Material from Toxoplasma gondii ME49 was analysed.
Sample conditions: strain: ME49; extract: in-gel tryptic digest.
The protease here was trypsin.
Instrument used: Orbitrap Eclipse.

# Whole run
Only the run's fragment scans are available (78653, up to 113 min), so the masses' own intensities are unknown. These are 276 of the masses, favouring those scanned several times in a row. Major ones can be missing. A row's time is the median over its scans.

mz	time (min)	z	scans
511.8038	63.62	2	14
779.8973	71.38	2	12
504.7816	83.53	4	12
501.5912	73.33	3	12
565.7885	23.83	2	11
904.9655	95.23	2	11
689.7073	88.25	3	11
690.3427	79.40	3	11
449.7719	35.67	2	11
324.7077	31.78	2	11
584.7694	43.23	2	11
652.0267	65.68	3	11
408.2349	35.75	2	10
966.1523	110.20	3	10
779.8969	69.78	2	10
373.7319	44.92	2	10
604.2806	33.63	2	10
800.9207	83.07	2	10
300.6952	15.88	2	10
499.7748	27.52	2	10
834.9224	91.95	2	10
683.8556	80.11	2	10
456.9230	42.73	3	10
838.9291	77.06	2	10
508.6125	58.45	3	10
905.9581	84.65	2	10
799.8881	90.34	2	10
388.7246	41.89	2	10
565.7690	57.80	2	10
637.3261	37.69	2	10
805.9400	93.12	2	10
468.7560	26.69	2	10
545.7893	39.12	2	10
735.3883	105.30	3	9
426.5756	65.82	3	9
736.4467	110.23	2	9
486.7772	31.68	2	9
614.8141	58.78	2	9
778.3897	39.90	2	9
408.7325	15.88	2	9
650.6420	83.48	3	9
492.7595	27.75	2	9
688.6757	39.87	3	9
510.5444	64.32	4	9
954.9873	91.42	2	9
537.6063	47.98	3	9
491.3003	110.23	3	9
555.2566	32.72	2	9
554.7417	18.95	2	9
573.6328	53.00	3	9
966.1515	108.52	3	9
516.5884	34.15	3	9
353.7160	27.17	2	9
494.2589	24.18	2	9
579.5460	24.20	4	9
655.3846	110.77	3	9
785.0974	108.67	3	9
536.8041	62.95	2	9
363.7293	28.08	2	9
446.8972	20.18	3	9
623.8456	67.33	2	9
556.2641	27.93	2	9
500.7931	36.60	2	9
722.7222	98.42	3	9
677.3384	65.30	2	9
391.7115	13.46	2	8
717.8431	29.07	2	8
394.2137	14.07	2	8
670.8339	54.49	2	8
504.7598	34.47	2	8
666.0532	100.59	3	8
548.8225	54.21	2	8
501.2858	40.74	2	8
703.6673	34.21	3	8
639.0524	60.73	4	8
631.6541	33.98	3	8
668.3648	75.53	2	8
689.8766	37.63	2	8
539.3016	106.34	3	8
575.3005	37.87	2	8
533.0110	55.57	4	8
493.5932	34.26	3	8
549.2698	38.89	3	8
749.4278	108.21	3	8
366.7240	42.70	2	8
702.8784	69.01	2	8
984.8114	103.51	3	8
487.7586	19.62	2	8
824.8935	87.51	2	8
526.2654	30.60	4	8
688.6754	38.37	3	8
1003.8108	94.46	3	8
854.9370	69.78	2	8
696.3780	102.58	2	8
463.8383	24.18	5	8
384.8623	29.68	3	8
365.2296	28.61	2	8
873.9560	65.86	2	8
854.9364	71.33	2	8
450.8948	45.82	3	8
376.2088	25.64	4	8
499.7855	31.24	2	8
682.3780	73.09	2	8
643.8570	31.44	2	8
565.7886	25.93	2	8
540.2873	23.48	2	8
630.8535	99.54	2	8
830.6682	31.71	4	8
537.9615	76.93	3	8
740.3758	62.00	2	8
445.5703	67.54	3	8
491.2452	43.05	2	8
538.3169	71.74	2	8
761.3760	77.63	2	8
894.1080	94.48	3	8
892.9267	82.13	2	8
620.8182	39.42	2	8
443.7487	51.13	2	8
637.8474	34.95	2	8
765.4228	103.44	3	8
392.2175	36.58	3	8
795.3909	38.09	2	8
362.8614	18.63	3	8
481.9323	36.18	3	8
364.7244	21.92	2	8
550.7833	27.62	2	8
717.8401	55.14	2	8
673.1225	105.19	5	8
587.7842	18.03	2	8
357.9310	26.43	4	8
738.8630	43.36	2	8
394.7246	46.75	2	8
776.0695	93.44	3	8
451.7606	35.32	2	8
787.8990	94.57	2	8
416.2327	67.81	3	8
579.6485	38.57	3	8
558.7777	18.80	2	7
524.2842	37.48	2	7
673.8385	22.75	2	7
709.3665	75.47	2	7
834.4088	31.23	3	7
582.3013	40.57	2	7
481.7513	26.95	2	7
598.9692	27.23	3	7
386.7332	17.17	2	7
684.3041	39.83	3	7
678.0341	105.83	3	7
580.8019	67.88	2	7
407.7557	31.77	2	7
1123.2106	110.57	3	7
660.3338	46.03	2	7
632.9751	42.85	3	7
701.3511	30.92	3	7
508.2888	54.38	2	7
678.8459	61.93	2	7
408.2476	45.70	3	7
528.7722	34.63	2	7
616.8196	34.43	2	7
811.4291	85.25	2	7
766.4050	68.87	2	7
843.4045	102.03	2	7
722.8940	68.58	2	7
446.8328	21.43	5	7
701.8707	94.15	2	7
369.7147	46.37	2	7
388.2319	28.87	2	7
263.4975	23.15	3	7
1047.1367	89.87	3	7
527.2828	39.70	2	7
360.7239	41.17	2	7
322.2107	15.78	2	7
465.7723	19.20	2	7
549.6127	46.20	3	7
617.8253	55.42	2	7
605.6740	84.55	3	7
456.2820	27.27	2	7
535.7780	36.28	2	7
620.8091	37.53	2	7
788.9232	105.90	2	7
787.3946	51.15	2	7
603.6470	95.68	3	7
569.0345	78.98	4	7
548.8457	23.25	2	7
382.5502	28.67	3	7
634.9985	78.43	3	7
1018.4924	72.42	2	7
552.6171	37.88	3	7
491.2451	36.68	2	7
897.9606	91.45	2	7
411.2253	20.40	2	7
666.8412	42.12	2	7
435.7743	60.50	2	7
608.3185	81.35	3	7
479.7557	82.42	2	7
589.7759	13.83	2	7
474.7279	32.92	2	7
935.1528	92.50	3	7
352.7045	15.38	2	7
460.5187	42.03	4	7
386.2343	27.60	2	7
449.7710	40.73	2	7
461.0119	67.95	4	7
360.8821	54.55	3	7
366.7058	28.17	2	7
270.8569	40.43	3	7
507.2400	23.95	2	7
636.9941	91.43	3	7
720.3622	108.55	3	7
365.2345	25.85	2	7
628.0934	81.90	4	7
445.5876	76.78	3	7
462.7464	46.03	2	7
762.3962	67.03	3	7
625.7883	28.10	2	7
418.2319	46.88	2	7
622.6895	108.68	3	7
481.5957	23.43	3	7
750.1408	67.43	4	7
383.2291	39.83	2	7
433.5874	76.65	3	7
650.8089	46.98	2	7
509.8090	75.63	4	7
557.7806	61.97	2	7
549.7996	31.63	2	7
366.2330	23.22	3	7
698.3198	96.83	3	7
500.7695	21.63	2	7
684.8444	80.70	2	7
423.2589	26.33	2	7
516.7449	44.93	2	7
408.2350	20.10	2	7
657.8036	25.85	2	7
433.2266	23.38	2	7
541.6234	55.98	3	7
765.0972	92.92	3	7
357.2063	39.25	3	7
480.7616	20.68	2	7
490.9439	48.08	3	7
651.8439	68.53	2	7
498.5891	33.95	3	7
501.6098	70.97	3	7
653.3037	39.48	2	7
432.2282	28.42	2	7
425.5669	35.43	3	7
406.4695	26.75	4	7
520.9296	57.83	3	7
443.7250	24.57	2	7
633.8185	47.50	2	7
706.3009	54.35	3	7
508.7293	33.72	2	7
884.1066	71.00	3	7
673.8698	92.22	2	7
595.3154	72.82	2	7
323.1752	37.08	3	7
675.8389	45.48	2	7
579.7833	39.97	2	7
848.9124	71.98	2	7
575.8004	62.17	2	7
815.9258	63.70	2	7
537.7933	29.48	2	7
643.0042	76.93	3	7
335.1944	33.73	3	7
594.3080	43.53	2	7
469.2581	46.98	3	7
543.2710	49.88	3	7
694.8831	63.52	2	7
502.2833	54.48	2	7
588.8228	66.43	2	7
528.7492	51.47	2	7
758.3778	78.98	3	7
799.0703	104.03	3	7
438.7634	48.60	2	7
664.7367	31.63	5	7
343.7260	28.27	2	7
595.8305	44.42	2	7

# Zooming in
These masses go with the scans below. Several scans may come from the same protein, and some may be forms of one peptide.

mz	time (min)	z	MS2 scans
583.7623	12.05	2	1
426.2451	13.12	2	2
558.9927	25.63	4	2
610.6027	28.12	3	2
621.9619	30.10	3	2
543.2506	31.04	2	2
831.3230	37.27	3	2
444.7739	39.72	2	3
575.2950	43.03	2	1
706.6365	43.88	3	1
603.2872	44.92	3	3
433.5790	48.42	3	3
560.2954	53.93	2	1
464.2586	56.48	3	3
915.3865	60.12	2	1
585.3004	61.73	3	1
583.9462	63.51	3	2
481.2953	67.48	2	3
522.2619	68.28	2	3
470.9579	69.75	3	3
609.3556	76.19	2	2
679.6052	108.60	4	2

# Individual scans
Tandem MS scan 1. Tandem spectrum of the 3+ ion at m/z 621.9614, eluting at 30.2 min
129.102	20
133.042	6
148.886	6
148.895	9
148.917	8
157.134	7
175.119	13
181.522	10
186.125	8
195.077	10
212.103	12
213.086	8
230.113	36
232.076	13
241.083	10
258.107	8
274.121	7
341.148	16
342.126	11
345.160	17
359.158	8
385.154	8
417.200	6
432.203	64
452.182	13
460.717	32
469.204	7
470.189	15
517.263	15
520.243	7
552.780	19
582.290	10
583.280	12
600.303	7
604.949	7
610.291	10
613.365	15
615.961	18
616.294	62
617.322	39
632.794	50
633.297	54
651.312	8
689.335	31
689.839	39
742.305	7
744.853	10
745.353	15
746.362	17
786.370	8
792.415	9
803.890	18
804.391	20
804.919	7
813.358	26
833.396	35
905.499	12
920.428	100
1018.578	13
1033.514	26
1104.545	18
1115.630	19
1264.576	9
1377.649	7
Candidates:
1. QETQLC[Carbamidomethyl]AISSEGKPC[Carbamidomethyl]R	99%
From: Micronemal protein 3 (MIC3, A0A7J6KDB0)
Identified fragments: 920.428 [y8]; 432.203 [y3]; 616.294 [parent-NH3(3+)]; 633.297 [y11(2+) isotope]; 632.794 [y11(2+)]; 689.839 [y12(2+) isotope]; 617.322 [y5]; 230.113 [a2]; 833.396 [y7]; 460.717 [y8(2+)]; 689.335 [y12(2+)]; 813.358 [b7-H2O]; 1033.514 [y9]; 804.391 [y14(2+) isotope]; 552.780 [y10(2+)]; 615.961 [parent-H2O(3+)]; 1104.545 [y10]; 803.890 [y14(2+)]; 746.362 [y6]; 345.160 [int LC[Carbamidomethyl]A]; 341.148 [b3-H2O]; 745.353 [y13-NH3(2+) isotope]; 470.189 [b4-NH3]; 517.263 [y9(2+)]; 175.119 [y1]; 232.076 [int C[Carbamidomethyl]A]; 583.280 [b5-NH3]; 342.126 [b3-NH3]; 582.290 [b5-H2O]; 744.853 [y13-NH3(2+)]; 241.083 [b2-NH3]; 1264.576 [y11]; 186.125 [int GK]; 258.107 [b2]; 359.158 [b3]; 600.303 [b5]; 1377.649 [y12]; 274.121 [int LC[Carbamidomethyl]]; 469.204 [b4-H2O]; 417.200 [y7(2+)]; 133.042 [imm. C(cam)]

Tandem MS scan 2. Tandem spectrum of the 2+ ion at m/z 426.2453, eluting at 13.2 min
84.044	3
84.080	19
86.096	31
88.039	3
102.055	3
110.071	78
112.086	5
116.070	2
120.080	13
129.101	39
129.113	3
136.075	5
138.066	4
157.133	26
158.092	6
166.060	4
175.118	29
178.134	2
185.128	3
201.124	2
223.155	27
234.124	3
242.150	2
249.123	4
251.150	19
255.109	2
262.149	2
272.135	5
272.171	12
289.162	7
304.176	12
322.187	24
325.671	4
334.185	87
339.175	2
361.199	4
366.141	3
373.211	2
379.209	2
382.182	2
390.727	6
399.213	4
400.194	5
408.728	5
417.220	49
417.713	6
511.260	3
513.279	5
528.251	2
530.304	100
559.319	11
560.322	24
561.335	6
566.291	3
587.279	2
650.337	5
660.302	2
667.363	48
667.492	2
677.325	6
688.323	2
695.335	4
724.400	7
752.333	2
Candidates:
1. ALHIQNR	99%
From: AMP-binding enzyme domain-containing protein (TGME49_310150, A0A125YU48)
Identified fragments: 530.304 [y4]; 334.185 [y5(2+)]; 110.071 [imm. H]; 417.220 [y3]; 667.363 [y5]; 86.096 [imm. L/I]; 175.118 [y1]; 223.155 [int LH-CO]; 157.133 [a2]; 322.187 [b3]; 251.150 [int LH]; 304.176 [b3-H2O]; 289.162 [y2]; 390.727 [y6(2+)]; 158.092 [y1-NH3]; 272.135 [y2-NH3]; 400.194 [y3-NH3]; 112.086 [imm. R-NH3]; 513.279 [y4-NH3]; 650.337 [y5-NH3]; 325.671 [y5-NH3(2+)]; 84.044 [imm. Q-NH3]; 185.128 [b2]; 129.113 [imm. R]; 379.209 [int HIQ]; 242.150 [int IQ]

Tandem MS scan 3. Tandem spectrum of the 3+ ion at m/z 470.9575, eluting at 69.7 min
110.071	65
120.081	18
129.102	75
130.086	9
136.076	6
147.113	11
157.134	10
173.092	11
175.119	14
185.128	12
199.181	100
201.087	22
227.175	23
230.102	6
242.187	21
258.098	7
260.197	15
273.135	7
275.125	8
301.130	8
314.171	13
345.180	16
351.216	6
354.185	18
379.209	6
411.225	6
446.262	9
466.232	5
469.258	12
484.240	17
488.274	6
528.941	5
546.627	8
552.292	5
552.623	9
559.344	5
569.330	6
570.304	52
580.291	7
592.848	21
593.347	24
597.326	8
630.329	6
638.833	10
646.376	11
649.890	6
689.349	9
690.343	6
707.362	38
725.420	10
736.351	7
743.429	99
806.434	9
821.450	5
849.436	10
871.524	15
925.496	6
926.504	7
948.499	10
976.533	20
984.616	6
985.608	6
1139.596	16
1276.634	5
Candidates:
1. LLAELKPSLGELK	99%
From: AMP-binding enzyme domain-containing protein (TGME49_310150, A0A125YU48)
Identified fragments: 199.181 [a2]; 743.429 [y7]; 129.102 [y1-H2O]; 593.347 [y11(2+) isotope]; 227.175 [b2]; 592.848 [y11(2+)]; 242.187 [y2-H2O]; 484.240 [int PSLGE]; 871.524 [y8]; 260.197 [y2]; 314.171 [int LAE]; 646.376 [y6]; 147.113 [y1]; 725.420 [y7-H2O]; 130.086 [y1-NH3]; 446.262 [y4]; 597.326 [int PSLGEL]; 984.616 [y9]; 559.344 [y5]

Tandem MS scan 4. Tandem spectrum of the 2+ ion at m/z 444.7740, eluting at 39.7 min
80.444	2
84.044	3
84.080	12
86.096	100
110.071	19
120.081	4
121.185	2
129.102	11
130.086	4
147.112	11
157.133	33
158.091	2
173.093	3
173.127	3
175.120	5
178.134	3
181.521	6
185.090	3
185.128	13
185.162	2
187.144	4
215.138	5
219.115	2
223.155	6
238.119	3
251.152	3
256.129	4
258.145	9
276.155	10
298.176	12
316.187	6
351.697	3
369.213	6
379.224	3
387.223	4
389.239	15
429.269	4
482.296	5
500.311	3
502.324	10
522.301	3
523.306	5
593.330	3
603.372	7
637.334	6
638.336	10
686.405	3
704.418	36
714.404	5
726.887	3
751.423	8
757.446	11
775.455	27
Candidates:
1. LATTLLEK	99%
From: AMP-binding enzyme domain-containing protein (TGME49_310150, A0A125YU48)
Identified fragments: 86.096 [imm. L/I]; 704.418 [y6]; 157.133 [a2]; 775.455 [y7]; 389.239 [y3]; 185.128 [b2]; 84.080 [imm. K-NH3]; 298.176 [int TTL-H2O]; 757.446 [y7-H2O]; 129.102 [y1-H2O]; 147.112 [y1]; 276.155 [y2]; 502.324 [y4]; 258.145 [y2-H2O]; 603.372 [y5]; 316.187 [int TTL]; 369.213 [b4-H2O]; 482.296 [b5-H2O]; 215.138 [int TL]; 130.086 [y1-NH3]; 429.269 [int TTLL]; 187.144 [int TL-CO]; 387.223 [b4]; 84.044 [imm. E-H2O]; 379.224 [y7-H2O(2+)]; 500.311 [b5]; 686.405 [y6-H2O]; 173.093 [int AT]

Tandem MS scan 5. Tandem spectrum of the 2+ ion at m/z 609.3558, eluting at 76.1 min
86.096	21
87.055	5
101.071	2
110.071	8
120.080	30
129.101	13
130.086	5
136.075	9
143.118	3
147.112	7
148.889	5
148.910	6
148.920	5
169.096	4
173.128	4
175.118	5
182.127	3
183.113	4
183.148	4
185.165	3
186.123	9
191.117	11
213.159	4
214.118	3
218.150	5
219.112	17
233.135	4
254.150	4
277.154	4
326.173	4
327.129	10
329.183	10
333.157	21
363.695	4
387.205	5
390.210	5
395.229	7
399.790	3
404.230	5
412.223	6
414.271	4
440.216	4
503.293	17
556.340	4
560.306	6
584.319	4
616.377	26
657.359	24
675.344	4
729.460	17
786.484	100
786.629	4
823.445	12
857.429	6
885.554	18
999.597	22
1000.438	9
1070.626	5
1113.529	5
Candidates:
1. FANVGILLQSR	99%
From: AMP-binding enzyme domain-containing protein (TGME49_310150, A0A125YU48)
Identified fragments: 786.484 [y7]; 120.080 [imm. F]; 616.377 [y5]; 999.597 [y9]; 333.157 [b3]; 86.096 [imm. L/I]; 885.554 [y8]; 729.460 [y6]; 503.293 [y4]; 219.112 [b2]; 191.117 [a2]; 329.183 [int LQS]; 186.123 [int NV-CO]; 175.118 [y1]; 1070.626 [y10]; 87.055 [imm. N]; 390.210 [y3]; 584.319 [b6-H2O]; 214.118 [int NV]; 101.071 [imm. Q]

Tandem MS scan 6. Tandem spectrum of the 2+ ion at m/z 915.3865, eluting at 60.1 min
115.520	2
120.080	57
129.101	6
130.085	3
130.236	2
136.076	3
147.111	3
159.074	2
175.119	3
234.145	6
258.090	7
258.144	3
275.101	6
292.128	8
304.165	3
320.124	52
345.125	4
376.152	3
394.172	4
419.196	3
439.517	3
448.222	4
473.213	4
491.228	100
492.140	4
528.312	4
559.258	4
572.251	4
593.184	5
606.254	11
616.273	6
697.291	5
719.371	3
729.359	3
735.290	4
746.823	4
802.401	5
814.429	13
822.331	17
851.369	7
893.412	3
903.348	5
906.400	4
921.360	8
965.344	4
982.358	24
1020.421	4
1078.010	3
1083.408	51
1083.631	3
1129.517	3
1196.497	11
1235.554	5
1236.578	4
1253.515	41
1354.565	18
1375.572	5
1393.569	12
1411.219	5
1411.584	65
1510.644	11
Candidates:
1. DGFVGTGLTC[Carbamidomethyl]SEDPC[Carbamidomethyl]SK	99%
From: Micronemal protein 3 (MIC3, A0A7J6KDB0)
Identified fragments: 491.228 [y4]; 1411.584 [y13]; 120.080 [imm. F]; 320.124 [b3]; 1083.408 [y9]; 1253.515 [y11]; 982.358 [y8]; 1354.565 [y12]; 822.331 [y7]; 1393.569 [y13-H2O]; 1510.644 [y14]; 1196.497 [y10]; 606.254 [y5]; 292.128 [a3]; 258.090 [int PC[Carbamidomethyl]]; 616.273 [b7-H2O]; 129.101 [y1-H2O]; 234.145 [y2]; 697.291 [y13-H2O(2+)]; 735.290 [y6]; 746.823 [y14-H2O(2+)]; 394.172 [y3]; 965.344 [y8-NH3]; 492.140 [int C[Carbamidomethyl]SED]; 473.213 [y4-H2O]; 345.125 [int PC[Carbamidomethyl]S]; 147.111 [y1]; 729.359 [b8-H2O]; 419.196 [b4]; 304.165 [int GFV]; 258.144 [int VGT]; 130.085 [y1-NH3]

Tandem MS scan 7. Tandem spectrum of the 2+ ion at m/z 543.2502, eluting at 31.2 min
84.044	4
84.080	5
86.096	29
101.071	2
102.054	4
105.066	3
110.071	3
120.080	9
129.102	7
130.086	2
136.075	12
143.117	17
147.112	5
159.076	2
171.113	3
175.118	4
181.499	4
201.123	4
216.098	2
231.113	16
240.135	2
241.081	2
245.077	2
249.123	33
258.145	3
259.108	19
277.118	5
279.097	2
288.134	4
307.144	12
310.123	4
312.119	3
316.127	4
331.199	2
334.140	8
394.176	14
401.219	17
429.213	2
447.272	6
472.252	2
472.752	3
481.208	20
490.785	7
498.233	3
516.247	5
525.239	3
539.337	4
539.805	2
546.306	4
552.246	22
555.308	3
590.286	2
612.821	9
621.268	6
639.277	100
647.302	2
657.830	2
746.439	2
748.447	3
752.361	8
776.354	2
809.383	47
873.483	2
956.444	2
Candidates:
1. EFGISASSC[Carbamidomethyl]K	99%
From: Micronemal protein 3 (MIC3, A0A7J6KDB0)
Identified fragments: 639.277 [y6]; 809.383 [y8]; 249.123 [a2]; 86.096 [imm. L/I]; 552.246 [y5]; 481.208 [y4]; 259.108 [b2-H2O]; 143.117 [int GI-CO]; 394.176 [y3]; 307.144 [y2]; 120.080 [imm. F]; 334.140 [b3]; 752.361 [y7]; 129.102 [y1-H2O]; 621.268 [y6-H2O]; 84.080 [imm. K-NH3]; 277.118 [b2]; 147.112 [y1]; 516.247 [b5-H2O]; 84.044 [imm. E-H2O]; 316.127 [b3-H2O]; 201.123 [int IS]; 102.054 [a1]; 258.145 [int GIS]; 171.113 [int GI]; 240.135 [int GIS-H2O]; 159.076 [int SA]; 429.213 [b4-H2O]; 130.086 [y1-NH3]; 956.444 [y9]

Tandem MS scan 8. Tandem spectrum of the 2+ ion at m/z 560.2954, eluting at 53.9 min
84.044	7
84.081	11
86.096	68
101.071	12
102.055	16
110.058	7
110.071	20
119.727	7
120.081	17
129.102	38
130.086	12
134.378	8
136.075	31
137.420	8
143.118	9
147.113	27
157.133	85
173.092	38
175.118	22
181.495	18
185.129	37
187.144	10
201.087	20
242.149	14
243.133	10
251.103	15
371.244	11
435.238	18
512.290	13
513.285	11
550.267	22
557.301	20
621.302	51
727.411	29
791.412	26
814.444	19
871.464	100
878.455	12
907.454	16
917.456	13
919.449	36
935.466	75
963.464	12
Candidates:
1. ALGSGLADLM[Oxidation]R	99%
From: AMP-binding enzyme domain-containing protein (TGME49_310150, A0A125YU48)
Identified fragments: 871.464 [y9-CH4SO]; 157.133 [a2]; 935.466 [y9]; 86.096 [imm. L/I]; 621.302 [y5]; 185.129 [b2]; 727.411 [y7-CH4SO]; 791.412 [y7]; 175.118 [y1]; 550.267 [y4]; 557.301 [y5-CH4SO]; 814.444 [y8-CH4SO]; 435.238 [y3]; 242.149 [b3]; 917.456 [y9-H2O]; 878.455 [y8]; 371.244 [y3-CH4SO]

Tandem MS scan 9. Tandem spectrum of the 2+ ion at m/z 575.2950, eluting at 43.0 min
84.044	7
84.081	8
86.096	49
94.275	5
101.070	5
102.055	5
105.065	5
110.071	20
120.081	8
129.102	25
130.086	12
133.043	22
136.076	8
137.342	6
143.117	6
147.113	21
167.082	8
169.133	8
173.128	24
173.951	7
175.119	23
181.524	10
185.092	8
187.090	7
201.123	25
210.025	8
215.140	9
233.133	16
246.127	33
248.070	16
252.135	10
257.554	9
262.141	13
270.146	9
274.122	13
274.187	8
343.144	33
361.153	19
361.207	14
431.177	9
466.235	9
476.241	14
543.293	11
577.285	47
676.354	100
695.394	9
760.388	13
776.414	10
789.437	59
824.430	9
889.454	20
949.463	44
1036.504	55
Candidates:
1. LSC[Carbamidomethyl]IVTDVDK	99%
From: AMP-binding enzyme domain-containing protein (TGME49_310150, A0A125YU48)
Identified fragments: 676.354 [y6]; 789.437 [y7]; 1036.504 [y9]; 86.096 [imm. L/I]; 577.285 [y5]; 949.463 [y8]; 343.144 [b3-H2O]; 246.127 [int C[Carbamidomethyl]I-CO]; 129.102 [y1-H2O]; 201.123 [b2]; 173.128 [a2]; 133.043 [imm. C(cam)]; 147.113 [y1]; 361.153 [b3]; 248.070 [int SC[Carbamidomethyl]]; 476.241 [y4]; 361.207 [y3]; 262.141 [y2]; 274.122 [int C[Carbamidomethyl]I]; 130.086 [y1-NH3]; 466.235 [y8-H2O(2+)]; 431.177 [int TDVD]; 84.081 [imm. K-NH3]

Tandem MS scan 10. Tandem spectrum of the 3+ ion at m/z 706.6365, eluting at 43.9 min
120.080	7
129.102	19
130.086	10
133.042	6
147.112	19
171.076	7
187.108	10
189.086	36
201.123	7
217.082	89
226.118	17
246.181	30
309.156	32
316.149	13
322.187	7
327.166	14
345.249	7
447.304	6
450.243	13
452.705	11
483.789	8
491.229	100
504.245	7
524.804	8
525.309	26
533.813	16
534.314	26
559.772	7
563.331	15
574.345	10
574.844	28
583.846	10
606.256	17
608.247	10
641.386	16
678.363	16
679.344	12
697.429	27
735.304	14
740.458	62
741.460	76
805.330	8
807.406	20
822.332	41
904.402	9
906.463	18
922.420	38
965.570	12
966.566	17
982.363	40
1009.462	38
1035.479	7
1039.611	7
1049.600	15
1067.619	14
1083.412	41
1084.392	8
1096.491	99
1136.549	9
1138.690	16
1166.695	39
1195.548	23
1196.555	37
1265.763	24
Compared with scan 6, this peptide measures about 288.13 Da heavier. Shared peaks include that scan's y1, y4, y5, y6, y7, y8 and y9. Moved by the same mass: scan 6's b3 to 608.247 (b5 here).
Candidates:
1. C[Carbamidomethyl]KDGFVGTGLTC[Carbamidomethyl]SEDPC[Carbamidomethyl]SK	99%
From: Micronemal protein 3 (MIC3, A0A7J6KDB0)
Identified fragments: 491.229 [y4]; 822.332 [y7]; 1083.412 [y9]; 982.363 [y8]; 922.420 [b9]; 147.112 [y1]; 129.102 [y1-H2O]; 606.256 [y5]; 735.304 [y6]; 452.705 [b9-H2O(2+)]; 130.086 [y1-NH3]; 608.247 [b5]; 904.402 [b9-H2O]; 1136.549 [b11]; 805.330 [b15-H2O(2+)]; 1035.479 [b10]; 120.080 [imm. F]; 559.772 [b11-H2O(2+)]; 133.042 [a1]

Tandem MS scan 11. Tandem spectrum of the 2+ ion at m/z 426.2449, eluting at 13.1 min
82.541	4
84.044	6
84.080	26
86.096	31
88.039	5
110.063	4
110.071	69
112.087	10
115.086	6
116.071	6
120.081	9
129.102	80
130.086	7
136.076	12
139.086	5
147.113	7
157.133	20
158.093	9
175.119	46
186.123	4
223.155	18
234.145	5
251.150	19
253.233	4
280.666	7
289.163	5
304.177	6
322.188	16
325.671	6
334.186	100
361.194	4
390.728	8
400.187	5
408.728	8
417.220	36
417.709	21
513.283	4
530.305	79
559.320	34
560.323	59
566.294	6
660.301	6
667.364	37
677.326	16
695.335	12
The same precursor as scan 2 and at about the same time. Shared peaks include that scan's b3, y1, y2, y3, y4, y5, y5(2+) and y6(2+).
Candidates:
1. ALHIQNR	99%
From: AMP-binding enzyme domain-containing protein (TGME49_310150, A0A125YU48)
Identified fragments: 334.186 [y5(2+)]; 530.305 [y4]; 110.071 [imm. H]; 175.119 [y1]; 667.364 [y5]; 417.220 [y3]; 86.096 [imm. L/I]; 157.133 [a2]; 251.150 [int LH]; 223.155 [int LH-CO]; 322.188 [b3]; 112.087 [imm. R-NH3]; 158.093 [y1-NH3]; 390.728 [y6(2+)]; 325.671 [y5-NH3(2+)]; 304.177 [b3-H2O]; 84.044 [imm. Q-NH3]; 289.163 [y2]; 513.283 [y4-NH3]

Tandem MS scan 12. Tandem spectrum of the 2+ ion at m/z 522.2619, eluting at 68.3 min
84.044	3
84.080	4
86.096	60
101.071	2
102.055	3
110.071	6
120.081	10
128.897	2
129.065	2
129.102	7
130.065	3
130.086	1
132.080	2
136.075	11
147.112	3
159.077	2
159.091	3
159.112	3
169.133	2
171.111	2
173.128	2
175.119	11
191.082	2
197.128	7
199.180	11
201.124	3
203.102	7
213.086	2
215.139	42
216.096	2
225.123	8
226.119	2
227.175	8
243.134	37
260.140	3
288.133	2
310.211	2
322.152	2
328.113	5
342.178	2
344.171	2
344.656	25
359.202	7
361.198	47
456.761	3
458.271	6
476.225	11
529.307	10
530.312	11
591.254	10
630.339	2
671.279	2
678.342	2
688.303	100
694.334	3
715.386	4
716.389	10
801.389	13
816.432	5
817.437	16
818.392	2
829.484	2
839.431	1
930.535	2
Candidates:
1. ELIPDDWR	99%
From: AMP-binding enzyme domain-containing protein (TGME49_310150, A0A125YU48)
Identified fragments: 688.303 [y5]; 86.096 [imm. L/I]; 361.198 [y2]; 215.139 [a2]; 243.134 [b2]; 344.656 [y5(2+)]; 801.389 [y6]; 476.225 [y3]; 175.119 [y1]; 591.254 [y4]; 225.123 [b2-H2O]; 328.113 [int PDD]; 159.091 [imm. W]; 84.044 [imm. E-H2O]; 102.055 [a1]; 671.279 [y5-NH3]; 213.086 [int PD]; 344.171 [y2-NH3]
Probable co-eluting peptide: LLTWAVPSR (2+, m/z 521.81): 227.175 [b2]; 359.202 [y3]; 458.271 [y4]; 529.307 [y5]; 715.386 [y6]; 816.432 [y7]

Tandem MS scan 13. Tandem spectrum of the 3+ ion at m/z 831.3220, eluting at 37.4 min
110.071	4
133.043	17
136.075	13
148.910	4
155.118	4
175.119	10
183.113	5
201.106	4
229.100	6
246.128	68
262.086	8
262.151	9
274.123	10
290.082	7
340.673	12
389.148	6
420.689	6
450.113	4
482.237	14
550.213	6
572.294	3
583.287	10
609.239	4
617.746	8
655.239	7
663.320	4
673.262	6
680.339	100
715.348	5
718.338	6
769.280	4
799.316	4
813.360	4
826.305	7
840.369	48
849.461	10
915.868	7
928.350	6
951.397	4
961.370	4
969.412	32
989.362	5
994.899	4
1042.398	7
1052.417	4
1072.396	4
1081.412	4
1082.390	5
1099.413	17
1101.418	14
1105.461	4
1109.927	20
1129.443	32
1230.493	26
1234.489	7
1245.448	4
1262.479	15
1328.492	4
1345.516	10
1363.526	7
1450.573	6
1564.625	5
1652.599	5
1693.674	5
Candidates:
1. C[Carbamidomethyl]IDDASHENGYTC[Carbamidomethyl]EC[Carbamidomethyl]PTGYSR	99%
From: Micronemal protein 3 (MIC3, A0A7J6KDB0)
Identified fragments: 680.339 [y6]; 246.128 [a2]; 840.369 [y7]; 969.412 [y8]; 1129.443 [y9]; 1230.493 [y10]; 1109.927 [y19(2+)]; 1099.413 [b10]; 133.043 [a1]; 1262.479 [b11]; 1101.418 [y19-NH3(2+)]; 482.237 [y4]; 136.075 [imm. Y]; 340.673 [y6(2+)]; 274.123 [b2]; 1345.516 [b12-H2O]; 583.287 [y5]; 175.119 [y1]; 262.151 [y2]; 262.086 [int TC[Carbamidomethyl]]; 1363.526 [b12]; 290.082 [int C[Carbamidomethyl]E]; 1042.398 [b9]; 915.868 [y15(2+)]; 1234.489 [a11]; 928.350 [b8]; 1450.573 [y12]; 420.689 [y7(2+)]; 550.213 [b10(2+)]; 673.262 [b12-H2O(2+)]; 389.148 [b3]; 1564.625 [y13]; 1652.599 [b14]; 1693.674 [y14]; 1082.390 [b10-NH3]; 450.113 [int C[Carbamidomethyl]EC[Carbamidomethyl]]; 1081.412 [b10-H2O]; 110.071 [imm. H]; 951.397 [y8-H2O]; 1245.448 [b11-NH3]; 994.899 [y17(2+)]; 1052.417 [y18(2+)]

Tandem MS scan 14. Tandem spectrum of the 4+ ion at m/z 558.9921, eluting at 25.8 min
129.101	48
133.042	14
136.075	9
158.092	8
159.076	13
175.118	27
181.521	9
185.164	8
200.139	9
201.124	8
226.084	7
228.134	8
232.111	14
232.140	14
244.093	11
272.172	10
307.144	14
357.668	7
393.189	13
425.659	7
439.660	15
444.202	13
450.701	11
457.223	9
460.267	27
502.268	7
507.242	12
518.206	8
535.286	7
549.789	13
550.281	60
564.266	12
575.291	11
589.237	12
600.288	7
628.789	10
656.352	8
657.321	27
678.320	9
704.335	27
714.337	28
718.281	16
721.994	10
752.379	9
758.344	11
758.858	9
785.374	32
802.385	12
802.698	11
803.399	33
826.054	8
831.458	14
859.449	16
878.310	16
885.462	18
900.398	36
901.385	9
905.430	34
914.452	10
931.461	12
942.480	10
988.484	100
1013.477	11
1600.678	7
Candidates:
1. C[Carbamidomethyl]DKNAEC[Carbamidomethyl]VENLDAGGGVHC[Carbamidomethyl]K	99%
From: Micronemal protein 3 (MIC3, A0A7J6KDB0)
Identified fragments: 129.101 [y1-H2O]; 900.398 [y9]; 785.374 [y8]; 714.337 [y7]; 657.321 [y6]; 718.281 [b6]; 878.310 [b7]; 439.660 [b7(2+)]; 307.144 [y2]; 133.042 [a1]; 444.202 [y3]; 393.189 [y8(2+)]; 507.242 [y10(2+)]; 589.237 [b5]; 564.266 [y11(2+)]; 1013.477 [y10]; 244.093 [int DAG]; 758.344 [y14(2+)]; 450.701 [y9(2+)]; 628.789 [y12(2+)]; 678.320 [y13(2+)]; 518.206 [b4]; 357.668 [y7(2+)]; 600.288 [y5]
Probable co-eluting peptide: KGQVEDWVR (2+, m/z 558.80): 175.118 [y1]; 460.267 [y3]; 575.291 [y4]; 704.335 [y5]; 803.399 [y6]; 931.461 [y7]; 988.484 [y8]

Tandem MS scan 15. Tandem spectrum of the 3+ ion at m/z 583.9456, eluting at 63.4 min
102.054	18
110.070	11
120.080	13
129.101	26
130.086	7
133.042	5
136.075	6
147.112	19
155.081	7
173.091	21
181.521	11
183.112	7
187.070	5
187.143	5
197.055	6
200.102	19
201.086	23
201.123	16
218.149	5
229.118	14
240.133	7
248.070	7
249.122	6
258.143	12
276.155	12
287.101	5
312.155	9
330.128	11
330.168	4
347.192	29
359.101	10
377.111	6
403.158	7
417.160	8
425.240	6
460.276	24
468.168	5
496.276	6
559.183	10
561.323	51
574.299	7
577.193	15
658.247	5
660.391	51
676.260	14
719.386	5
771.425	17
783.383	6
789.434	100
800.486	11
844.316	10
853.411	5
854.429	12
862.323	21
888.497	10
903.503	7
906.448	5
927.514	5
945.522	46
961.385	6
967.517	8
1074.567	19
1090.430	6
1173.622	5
Candidates:
1. AEESC[Carbamidomethyl]VEGVEVTLAEK	99%
From: Micronemal protein 3 (MIC3, A0A7J6KDB0)
Identified fragments: 789.434 [y7]; 561.323 [y5]; 660.391 [y6]; 945.522 [y9]; 347.192 [y3]; 129.101 [y1-H2O]; 460.276 [y4]; 201.086 [b2]; 862.323 [b8]; 173.091 [a2]; 1074.567 [y10]; 147.112 [y1]; 102.054 [imm. E]; 771.425 [y7-H2O]; 201.123 [int VT]; 577.193 [b5]; 676.260 [b6]; 229.118 [int VE]; 276.155 [y2]; 258.143 [y2-H2O]; 330.128 [b3]; 359.101 [int ESC[Carbamidomethyl]-H2O]; 888.497 [y8]; 844.316 [b8-H2O]; 559.183 [b5-H2O]; 417.160 [b4]; 248.070 [int SC[Carbamidomethyl]]; 183.112 [int VT-H2O]; 130.086 [y1-NH3]; 961.385 [b9]; 1090.430 [b10]; 377.111 [int ESC[Carbamidomethyl]]; 133.042 [imm. C(cam)]; 658.247 [b6-H2O]; 927.514 [y9-H2O]; 187.070 [int EG]; 330.168 [y3-NH3]

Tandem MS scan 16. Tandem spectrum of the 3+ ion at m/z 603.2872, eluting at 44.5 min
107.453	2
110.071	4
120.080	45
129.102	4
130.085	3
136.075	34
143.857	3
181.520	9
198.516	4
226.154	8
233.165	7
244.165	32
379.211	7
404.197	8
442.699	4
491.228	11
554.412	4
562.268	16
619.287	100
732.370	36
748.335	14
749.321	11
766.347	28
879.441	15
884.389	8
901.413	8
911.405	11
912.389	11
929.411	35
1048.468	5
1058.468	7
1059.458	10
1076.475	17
Candidates:
1. QLHTDNGYFIGASC[Carbamidomethyl]PK	99%
From: Micronemal protein 3 (MIC3, A0A7J6KDB0)
Identified fragments: 619.287 [y6]; 120.080 [imm. F]; 732.370 [y7]; 929.411 [b8]; 136.075 [imm. Y]; 244.165 [y2]; 766.347 [b7]; 1076.475 [b9]; 562.268 [y5]; 879.441 [y8]; 748.335 [b7-H2O]; 749.321 [b7-NH3]; 491.228 [y4]; 912.389 [b8-NH3]; 911.405 [b8-H2O]; 1059.458 [b9-NH3]; 226.154 [y2-H2O]; 404.197 [y3]; 901.413 [a8]; 379.211 [b3]; 1058.468 [b9-H2O]; 129.102 [y1-H2O]; 110.071 [imm. H]; 130.085 [y1-NH3]

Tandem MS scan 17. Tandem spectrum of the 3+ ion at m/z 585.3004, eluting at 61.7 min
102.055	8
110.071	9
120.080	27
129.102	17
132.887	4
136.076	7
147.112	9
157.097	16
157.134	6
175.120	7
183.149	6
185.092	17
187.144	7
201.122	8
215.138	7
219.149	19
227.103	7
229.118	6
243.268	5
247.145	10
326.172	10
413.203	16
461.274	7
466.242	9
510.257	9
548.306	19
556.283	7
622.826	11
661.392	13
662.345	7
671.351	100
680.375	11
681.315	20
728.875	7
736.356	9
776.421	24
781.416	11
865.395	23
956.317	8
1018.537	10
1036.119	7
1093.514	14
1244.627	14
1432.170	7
Candidates:
1. SPLDPPEELDLSGEKK	99%
From: AMP-binding enzyme domain-containing protein (TGME49_310150, A0A125YU48)
Identified fragments: 671.351 [y12(2+)]; 776.421 [y7]; 865.395 [b8]; 681.315 [int PPEELD]; 548.306 [y5]; 129.102 [y1-H2O]; 185.092 [b2]; 413.203 [b4]; 157.097 [a2]; 1093.514 [b10]; 1244.627 [y11]; 661.392 [y6]; 622.826 [y11(2+)]; 1018.537 [y9]; 326.172 [int PLD]; 736.356 [b7]; 510.257 [b5]; 147.112 [y1]; 102.055 [imm. E]; 662.345 [y12-H2O(2+)]; 461.274 [y4]; 227.103 [int PE]; 728.875 [y13(2+)]; 229.118 [int LD]

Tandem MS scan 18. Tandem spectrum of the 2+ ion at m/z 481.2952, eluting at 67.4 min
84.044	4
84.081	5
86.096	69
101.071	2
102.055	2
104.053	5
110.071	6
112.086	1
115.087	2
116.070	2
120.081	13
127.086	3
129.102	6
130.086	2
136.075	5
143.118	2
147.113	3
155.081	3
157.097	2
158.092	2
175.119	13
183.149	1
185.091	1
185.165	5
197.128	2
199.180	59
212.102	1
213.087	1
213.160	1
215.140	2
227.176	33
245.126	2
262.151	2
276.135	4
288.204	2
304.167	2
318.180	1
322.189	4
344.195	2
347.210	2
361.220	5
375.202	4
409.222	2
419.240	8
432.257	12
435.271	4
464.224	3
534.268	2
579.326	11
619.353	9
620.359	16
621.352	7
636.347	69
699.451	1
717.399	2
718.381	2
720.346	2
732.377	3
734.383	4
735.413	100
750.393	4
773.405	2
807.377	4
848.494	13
Candidates:
1. LLVGFAVSR	99%
From: AMP-binding enzyme domain-containing protein (TGME49_310150, A0A125YU48)
Identified fragments: 735.413 [y7]; 636.347 [y6]; 86.096 [imm. L/I]; 199.180 [a2]; 227.176 [b2]; 175.119 [y1]; 120.081 [imm. F]; 848.494 [y8]; 432.257 [y4]; 579.326 [y5]; 129.102 [int VG-CO]; 185.165 [int LV-CO]; 361.220 [y3]; 276.135 [int GFA]; 375.202 [int VGFA]; 245.126 [y2-NH3]; 158.092 [y1-NH3]; 262.151 [y2]; 304.167 [int VGF]; 157.097 [int VG]; 344.195 [y3-NH3]; 717.399 [y7-H2O]; 318.180 [int FAV]; 213.160 [int LV]; 112.086 [imm. R-NH3]

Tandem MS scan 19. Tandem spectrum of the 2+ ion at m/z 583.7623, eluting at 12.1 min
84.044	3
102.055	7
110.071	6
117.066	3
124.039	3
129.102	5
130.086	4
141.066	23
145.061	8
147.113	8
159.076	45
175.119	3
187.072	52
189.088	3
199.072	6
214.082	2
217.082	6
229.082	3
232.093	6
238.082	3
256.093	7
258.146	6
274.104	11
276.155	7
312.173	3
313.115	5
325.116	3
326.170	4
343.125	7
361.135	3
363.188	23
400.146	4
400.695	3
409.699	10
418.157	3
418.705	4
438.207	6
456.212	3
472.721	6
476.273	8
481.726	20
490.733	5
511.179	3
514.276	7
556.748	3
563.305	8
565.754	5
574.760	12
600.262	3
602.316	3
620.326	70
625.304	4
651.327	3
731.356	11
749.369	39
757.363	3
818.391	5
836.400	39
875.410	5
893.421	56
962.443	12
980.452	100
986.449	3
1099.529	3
Candidates:
1. GESGSEGSLSEK	99%
From: Micronemal protein 3 (MIC3, A0A7J6KDB0)
Identified fragments: 980.452 [y10]; 620.326 [y6]; 893.421 [y9]; 187.072 [b2]; 159.076 [a2]; 749.369 [y7]; 836.400 [y8]; 363.188 [y3]; 481.726 [y10-H2O(2+)]; 962.443 [y10-H2O]; 574.760 [parent-H2O(2+)]; 274.104 [b3]; 731.356 [y7-H2O]; 409.699 [y8-H2O(2+)]; 563.305 [y5]; 147.113 [y1]; 145.061 [int SG]; 476.273 [y4]; 256.093 [b3-H2O]; 102.055 [imm. E]; 276.155 [y2]; 217.082 [int ES]; 199.072 [int ES-H2O]; 258.146 [y2-H2O]; 232.093 [int SGS]; 438.207 [y9-H2O(2+)]; 875.410 [y9-H2O]; 818.391 [y8-H2O]; 490.733 [y10(2+)]; 129.102 [y1-H2O]; 313.115 [b4-H2O]; 418.705 [y8(2+)]; 400.146 [b5-H2O]; 130.086 [y1-NH3]; 189.088 [int ES-CO]; 117.066 [int SG-CO]; 602.316 [y6-H2O]; 418.157 [b5]; 84.044 [imm. E-H2O]; 361.135 [int ESGS]; 214.082 [int SGS-H2O]

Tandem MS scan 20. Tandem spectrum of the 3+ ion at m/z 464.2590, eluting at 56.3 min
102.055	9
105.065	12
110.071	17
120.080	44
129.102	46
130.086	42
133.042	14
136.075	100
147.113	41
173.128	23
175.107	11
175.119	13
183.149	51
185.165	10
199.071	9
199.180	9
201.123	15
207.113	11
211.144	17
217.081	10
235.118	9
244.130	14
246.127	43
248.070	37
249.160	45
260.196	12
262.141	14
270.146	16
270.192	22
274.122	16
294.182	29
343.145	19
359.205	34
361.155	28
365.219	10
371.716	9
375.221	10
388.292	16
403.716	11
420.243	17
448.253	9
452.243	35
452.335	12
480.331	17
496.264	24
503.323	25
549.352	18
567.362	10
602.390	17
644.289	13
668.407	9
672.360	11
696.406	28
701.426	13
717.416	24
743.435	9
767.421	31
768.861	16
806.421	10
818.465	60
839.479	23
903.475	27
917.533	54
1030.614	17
Against scan 9, this peptide measures about 241.18 Da heavier. Shared peaks include that scan's b2, b3 and y1. Moved by the same mass: that scan's y2 to 503.323 (y4 here), y3 to 602.390 (y5 here), y4 to 717.416 (y6 here), y5 to 818.465 (y7 here), y6 to 917.533 (y8 here).
Candidates:
1. LSC[Carbamidomethyl]IVTDVDKLK	99%
From: AMP-binding enzyme domain-containing protein (TGME49_310150, A0A125YU48)
Identified fragments: 818.465 [y7]; 917.533 [y8]; 129.102 [y1-H2O]; 130.086 [y1-NH3]; 147.113 [y1]; 359.205 [y6(2+)]; 361.155 [b3]; 503.323 [y4]; 717.416 [y6]; 173.128 [a2]; 343.145 [b3-H2O]; 602.390 [y5]; 1030.614 [y9]; 388.292 [y3]; 201.123 [b2]; 133.042 [imm. C(cam)]; 260.196 [y2]

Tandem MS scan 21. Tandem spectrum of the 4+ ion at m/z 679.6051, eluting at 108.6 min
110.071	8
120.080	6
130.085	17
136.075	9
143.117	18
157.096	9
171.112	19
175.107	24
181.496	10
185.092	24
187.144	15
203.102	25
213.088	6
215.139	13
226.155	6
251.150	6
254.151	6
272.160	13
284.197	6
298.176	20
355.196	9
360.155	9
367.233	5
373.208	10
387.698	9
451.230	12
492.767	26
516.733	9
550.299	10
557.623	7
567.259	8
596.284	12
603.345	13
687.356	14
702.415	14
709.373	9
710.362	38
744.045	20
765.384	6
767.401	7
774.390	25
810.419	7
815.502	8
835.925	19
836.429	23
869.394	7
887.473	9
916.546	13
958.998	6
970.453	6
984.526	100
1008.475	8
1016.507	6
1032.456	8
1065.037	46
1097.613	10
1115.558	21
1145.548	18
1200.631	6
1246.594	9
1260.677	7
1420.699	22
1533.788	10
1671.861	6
Candidates:
1. TTLGITPDFVHIC[Carbamidomethyl]YLPLSHVFER	99%
From: AMP-binding enzyme domain-containing protein (TGME49_310150, A0A125YU48)
Identified fragments: 984.526 [y8]; 1065.037 [y17(2+)]; 710.362 [y17(3+)]; 492.767 [y8(2+)]; 203.102 [b2]; 774.390 [y6]; 175.107 [a2]; 185.092 [b2-H2O]; 836.429 [y13(2+) isotope]; 1420.699 [y11]; 1115.558 [y18(2+)]; 744.045 [y18(3+)]; 298.176 [b3-H2O]; 171.112 [int LG]; 835.925 [y13(2+)]; 143.117 [int LG-CO]; 187.144 [int TL-CO]; 687.356 [y5]; 272.160 [int TLG]; 215.139 [int TL]; 596.284 [int PDFVH]; 451.230 [y3]; 1533.788 [y12]; 550.299 [y4]; 373.208 [b4]; 1097.613 [y9]; 355.196 [b4-H2O]; 887.473 [y7]; 387.698 [y6(2+)]; 136.075 [imm. Y]; 360.155 [int PDF]; 110.071 [imm. H]; 767.401 [y12(2+)]; 557.623 [y13(3+)]; 1260.677 [y10]; 254.151 [int TLG-H2O]; 251.150 [int HI]; 958.998 [y15(2+)]; 213.088 [int PD]; 120.080 [imm. F]; 1016.507 [y16(2+)]; 284.197 [int LGI]
Probable co-eluting peptide: LEHSGLQNELTLVLDSLR (3+, m/z 679.70): 603.345 [y5]; 702.415 [y6]; 765.384 [b7]; 815.502 [y7]; 916.546 [y8]; 1008.475 [b9]

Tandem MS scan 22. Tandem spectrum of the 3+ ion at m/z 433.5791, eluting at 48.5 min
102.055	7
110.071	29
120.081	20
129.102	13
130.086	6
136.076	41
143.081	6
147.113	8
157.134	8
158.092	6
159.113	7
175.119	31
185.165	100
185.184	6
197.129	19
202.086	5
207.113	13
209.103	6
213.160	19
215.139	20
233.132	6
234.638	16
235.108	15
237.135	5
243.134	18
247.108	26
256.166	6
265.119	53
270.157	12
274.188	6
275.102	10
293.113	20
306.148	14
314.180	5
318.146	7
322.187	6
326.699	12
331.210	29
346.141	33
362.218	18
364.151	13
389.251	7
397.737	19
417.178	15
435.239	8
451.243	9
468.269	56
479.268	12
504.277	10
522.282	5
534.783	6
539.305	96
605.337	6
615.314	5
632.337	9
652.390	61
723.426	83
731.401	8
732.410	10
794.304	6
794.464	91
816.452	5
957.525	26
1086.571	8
Candidates:
1. VIEYAALAHGVR	99%
From: AMP-binding enzyme domain-containing protein (TGME49_310150, A0A125YU48)
Identified fragments: 185.165 [a2]; 539.305 [y5]; 794.464 [y8]; 723.426 [y7]; 652.390 [y6]; 468.269 [y4]; 265.119 [int EY-CO]; 136.076 [imm. Y]; 346.141 [int EYA-H2O]; 175.119 [y1]; 331.210 [y3]; 110.071 [imm. H]; 957.525 [y9]; 215.139 [int IE-CO]; 293.113 [int EY]; 397.737 [y8(2+)]; 213.160 [b2]; 362.218 [y7(2+)]; 243.134 [int IE]; 234.638 [y4(2+)]; 235.108 [int YA]; 306.148 [int YAA]; 207.113 [int YA-CO]; 364.151 [int EYA]; 270.157 [y5(2+)]; 479.268 [y9(2+)]; 326.699 [y6(2+)]; 275.102 [int EY-H2O]; 451.243 [y4-NH3]; 1086.571 [y10]; 102.055 [imm. E]; 274.188 [y2]; 256.166 [int AAL]; 209.103 [int AH]; 158.092 [y1-NH3]; 534.783 [y10-H2O(2+)]; 143.081 [int AA]; 322.187 [int LAH]; 522.282 [y5-NH3]; 314.180 [y3-NH3]

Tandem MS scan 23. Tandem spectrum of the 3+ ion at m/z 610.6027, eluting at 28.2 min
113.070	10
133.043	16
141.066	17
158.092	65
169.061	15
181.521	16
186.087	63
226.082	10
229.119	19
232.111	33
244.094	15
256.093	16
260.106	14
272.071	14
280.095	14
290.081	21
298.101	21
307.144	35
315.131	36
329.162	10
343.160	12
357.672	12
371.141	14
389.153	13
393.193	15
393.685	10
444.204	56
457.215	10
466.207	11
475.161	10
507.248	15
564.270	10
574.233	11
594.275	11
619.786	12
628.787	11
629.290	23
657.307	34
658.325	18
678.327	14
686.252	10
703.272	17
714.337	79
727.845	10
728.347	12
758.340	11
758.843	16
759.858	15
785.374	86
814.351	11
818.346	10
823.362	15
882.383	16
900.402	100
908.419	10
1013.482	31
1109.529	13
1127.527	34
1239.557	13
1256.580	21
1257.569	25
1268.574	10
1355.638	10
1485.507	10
Compared with scan 14, the neutral mass is about 403.15 Da lighter. Shared peaks include scan 14's y8(2+), y9, y10, y10(2+), y11(2+), y12(2+), y13(2+) and y14(2+). Shifted by that mass: that scan's b5 to 186.087 (b2 here), b6 to 315.131 (b3 here), b7 to 475.161 (b4 here).
Candidates:
1. NAEC[Carbamidomethyl]VENLDAGGGVHC[Carbamidomethyl]K	99%
From: Micronemal protein 3 (MIC3, A0A7J6KDB0)
Identified fragments: 900.402 [y9]; 785.374 [y8]; 714.337 [y7]; 158.092 [a2]; 186.087 [b2]; 444.204 [y3]; 315.131 [b3]; 307.144 [y2]; 1127.527 [y11]; 657.307 [y6]; 232.111 [int C[Carbamidomethyl]V-CO]; 1013.482 [y10]; 1256.580 [y12]; 290.081 [int EC[Carbamidomethyl]]; 298.101 [b3-NH3]; 229.119 [int VE]; 703.272 [b6]; 758.843 [y14(2+) isotope]; 133.043 [imm. C(cam)]; 882.383 [y9-H2O]; 393.193 [y8(2+)]; 244.094 [int EN]; 507.248 [y10(2+)]; 169.061 [b2-NH3]; 260.106 [int C[Carbamidomethyl]V]; 272.071 [int EC[Carbamidomethyl]-H2O]; 678.327 [y13(2+)]; 1239.557 [y12-NH3]; 1109.529 [y11-H2O]; 343.160 [int VEN]; 357.672 [y7(2+)]; 619.786 [y12-H2O(2+)]; 628.787 [y12(2+)]; 814.351 [y15-NH3(2+)]; 758.340 [y14(2+)]; 574.233 [b5]; 564.270 [y11(2+)]; 475.161 [b4]; 329.162 [y6(2+)]; 686.252 [b6-NH3]; 1355.638 [y13]; 226.082 [int EN-H2O]

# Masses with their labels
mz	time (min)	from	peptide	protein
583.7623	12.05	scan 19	GESGSEGSLSEK	MIC3
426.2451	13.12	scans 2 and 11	ALHIQNR	AMP-binding enzyme domain-containing protein (A0A125YU48)
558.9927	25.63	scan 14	C[Carbamidomethyl]DKNAEC[Carbamidomethyl]VENLDAGGGVHC[Carbamidomethyl]K	MIC3
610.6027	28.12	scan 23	NAEC[Carbamidomethyl]VENLDAGGGVHC[Carbamidomethyl]K	MIC3
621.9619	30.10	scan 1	QETQLC[Carbamidomethyl]AISSEGKPC[Carbamidomethyl]R	MIC3
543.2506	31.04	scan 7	EFGISASSC[Carbamidomethyl]K	MIC3
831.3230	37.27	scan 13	C[Carbamidomethyl]IDDASHENGYTC[Carbamidomethyl]EC[Carbamidomethyl]PTGYSR	MIC3
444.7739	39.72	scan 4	LATTLLEK	AMP-binding enzyme domain-containing protein (A0A125YU48)
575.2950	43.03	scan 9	LSC[Carbamidomethyl]IVTDVDK	AMP-binding enzyme domain-containing protein (A0A125YU48)
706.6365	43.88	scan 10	C[Carbamidomethyl]KDGFVGTGLTC[Carbamidomethyl]SEDPC[Carbamidomethyl]SK	MIC3
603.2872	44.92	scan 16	QLHTDNGYFIGASC[Carbamidomethyl]PK	MIC3
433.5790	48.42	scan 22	VIEYAALAHGVR	AMP-binding enzyme domain-containing protein (A0A125YU48)
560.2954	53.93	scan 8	ALGSGLADLM[Oxidation]R	AMP-binding enzyme domain-containing protein (A0A125YU48)
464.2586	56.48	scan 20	LSC[Carbamidomethyl]IVTDVDKLK	AMP-binding enzyme domain-containing protein (A0A125YU48)
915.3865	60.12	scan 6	DGFVGTGLTC[Carbamidomethyl]SEDPC[Carbamidomethyl]SK	MIC3
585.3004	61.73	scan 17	SPLDPPEELDLSGEKK	AMP-binding enzyme domain-containing protein (A0A125YU48)
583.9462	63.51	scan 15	AEESC[Carbamidomethyl]VEGVEVTLAEK	MIC3
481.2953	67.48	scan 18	LLVGFAVSR	AMP-binding enzyme domain-containing protein (A0A125YU48)
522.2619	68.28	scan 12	ELIPDDWR	AMP-binding enzyme domain-containing protein (A0A125YU48)
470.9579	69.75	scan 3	LLAELKPSLGELK	AMP-binding enzyme domain-containing protein (A0A125YU48)
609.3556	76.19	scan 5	FANVGILLQSR	AMP-binding enzyme domain-containing protein (A0A125YU48)
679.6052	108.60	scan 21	TTLGITPDFVHIC[Carbamidomethyl]YLPLSHVFER	AMP-binding enzyme domain-containing protein (A0A125YU48)

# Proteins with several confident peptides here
- Scans 1, 6, 7, 10, 13, 14, 15, 16, 19 and 23: 10 peptides of Micronemal protein 3 (MIC3, A0A7J6KDB0). These scans cover residues 71-86, 89-104, 154-192, 249-269, 275-290, 294-303 and 321-332 of its 383 residues.
- Scans 2, 3, 4, 5, 8, 9, 11, 12, 17, 18, 20, 21 and 22: 12 peptides of AMP-binding enzyme domain-containing protein (TGME49_310150, A0A125YU48). These scans cover residues 214-224, 243-253, 292-316, 325-340, 404-445, 454-461, 474-481 and 495-503 of its 866 residues.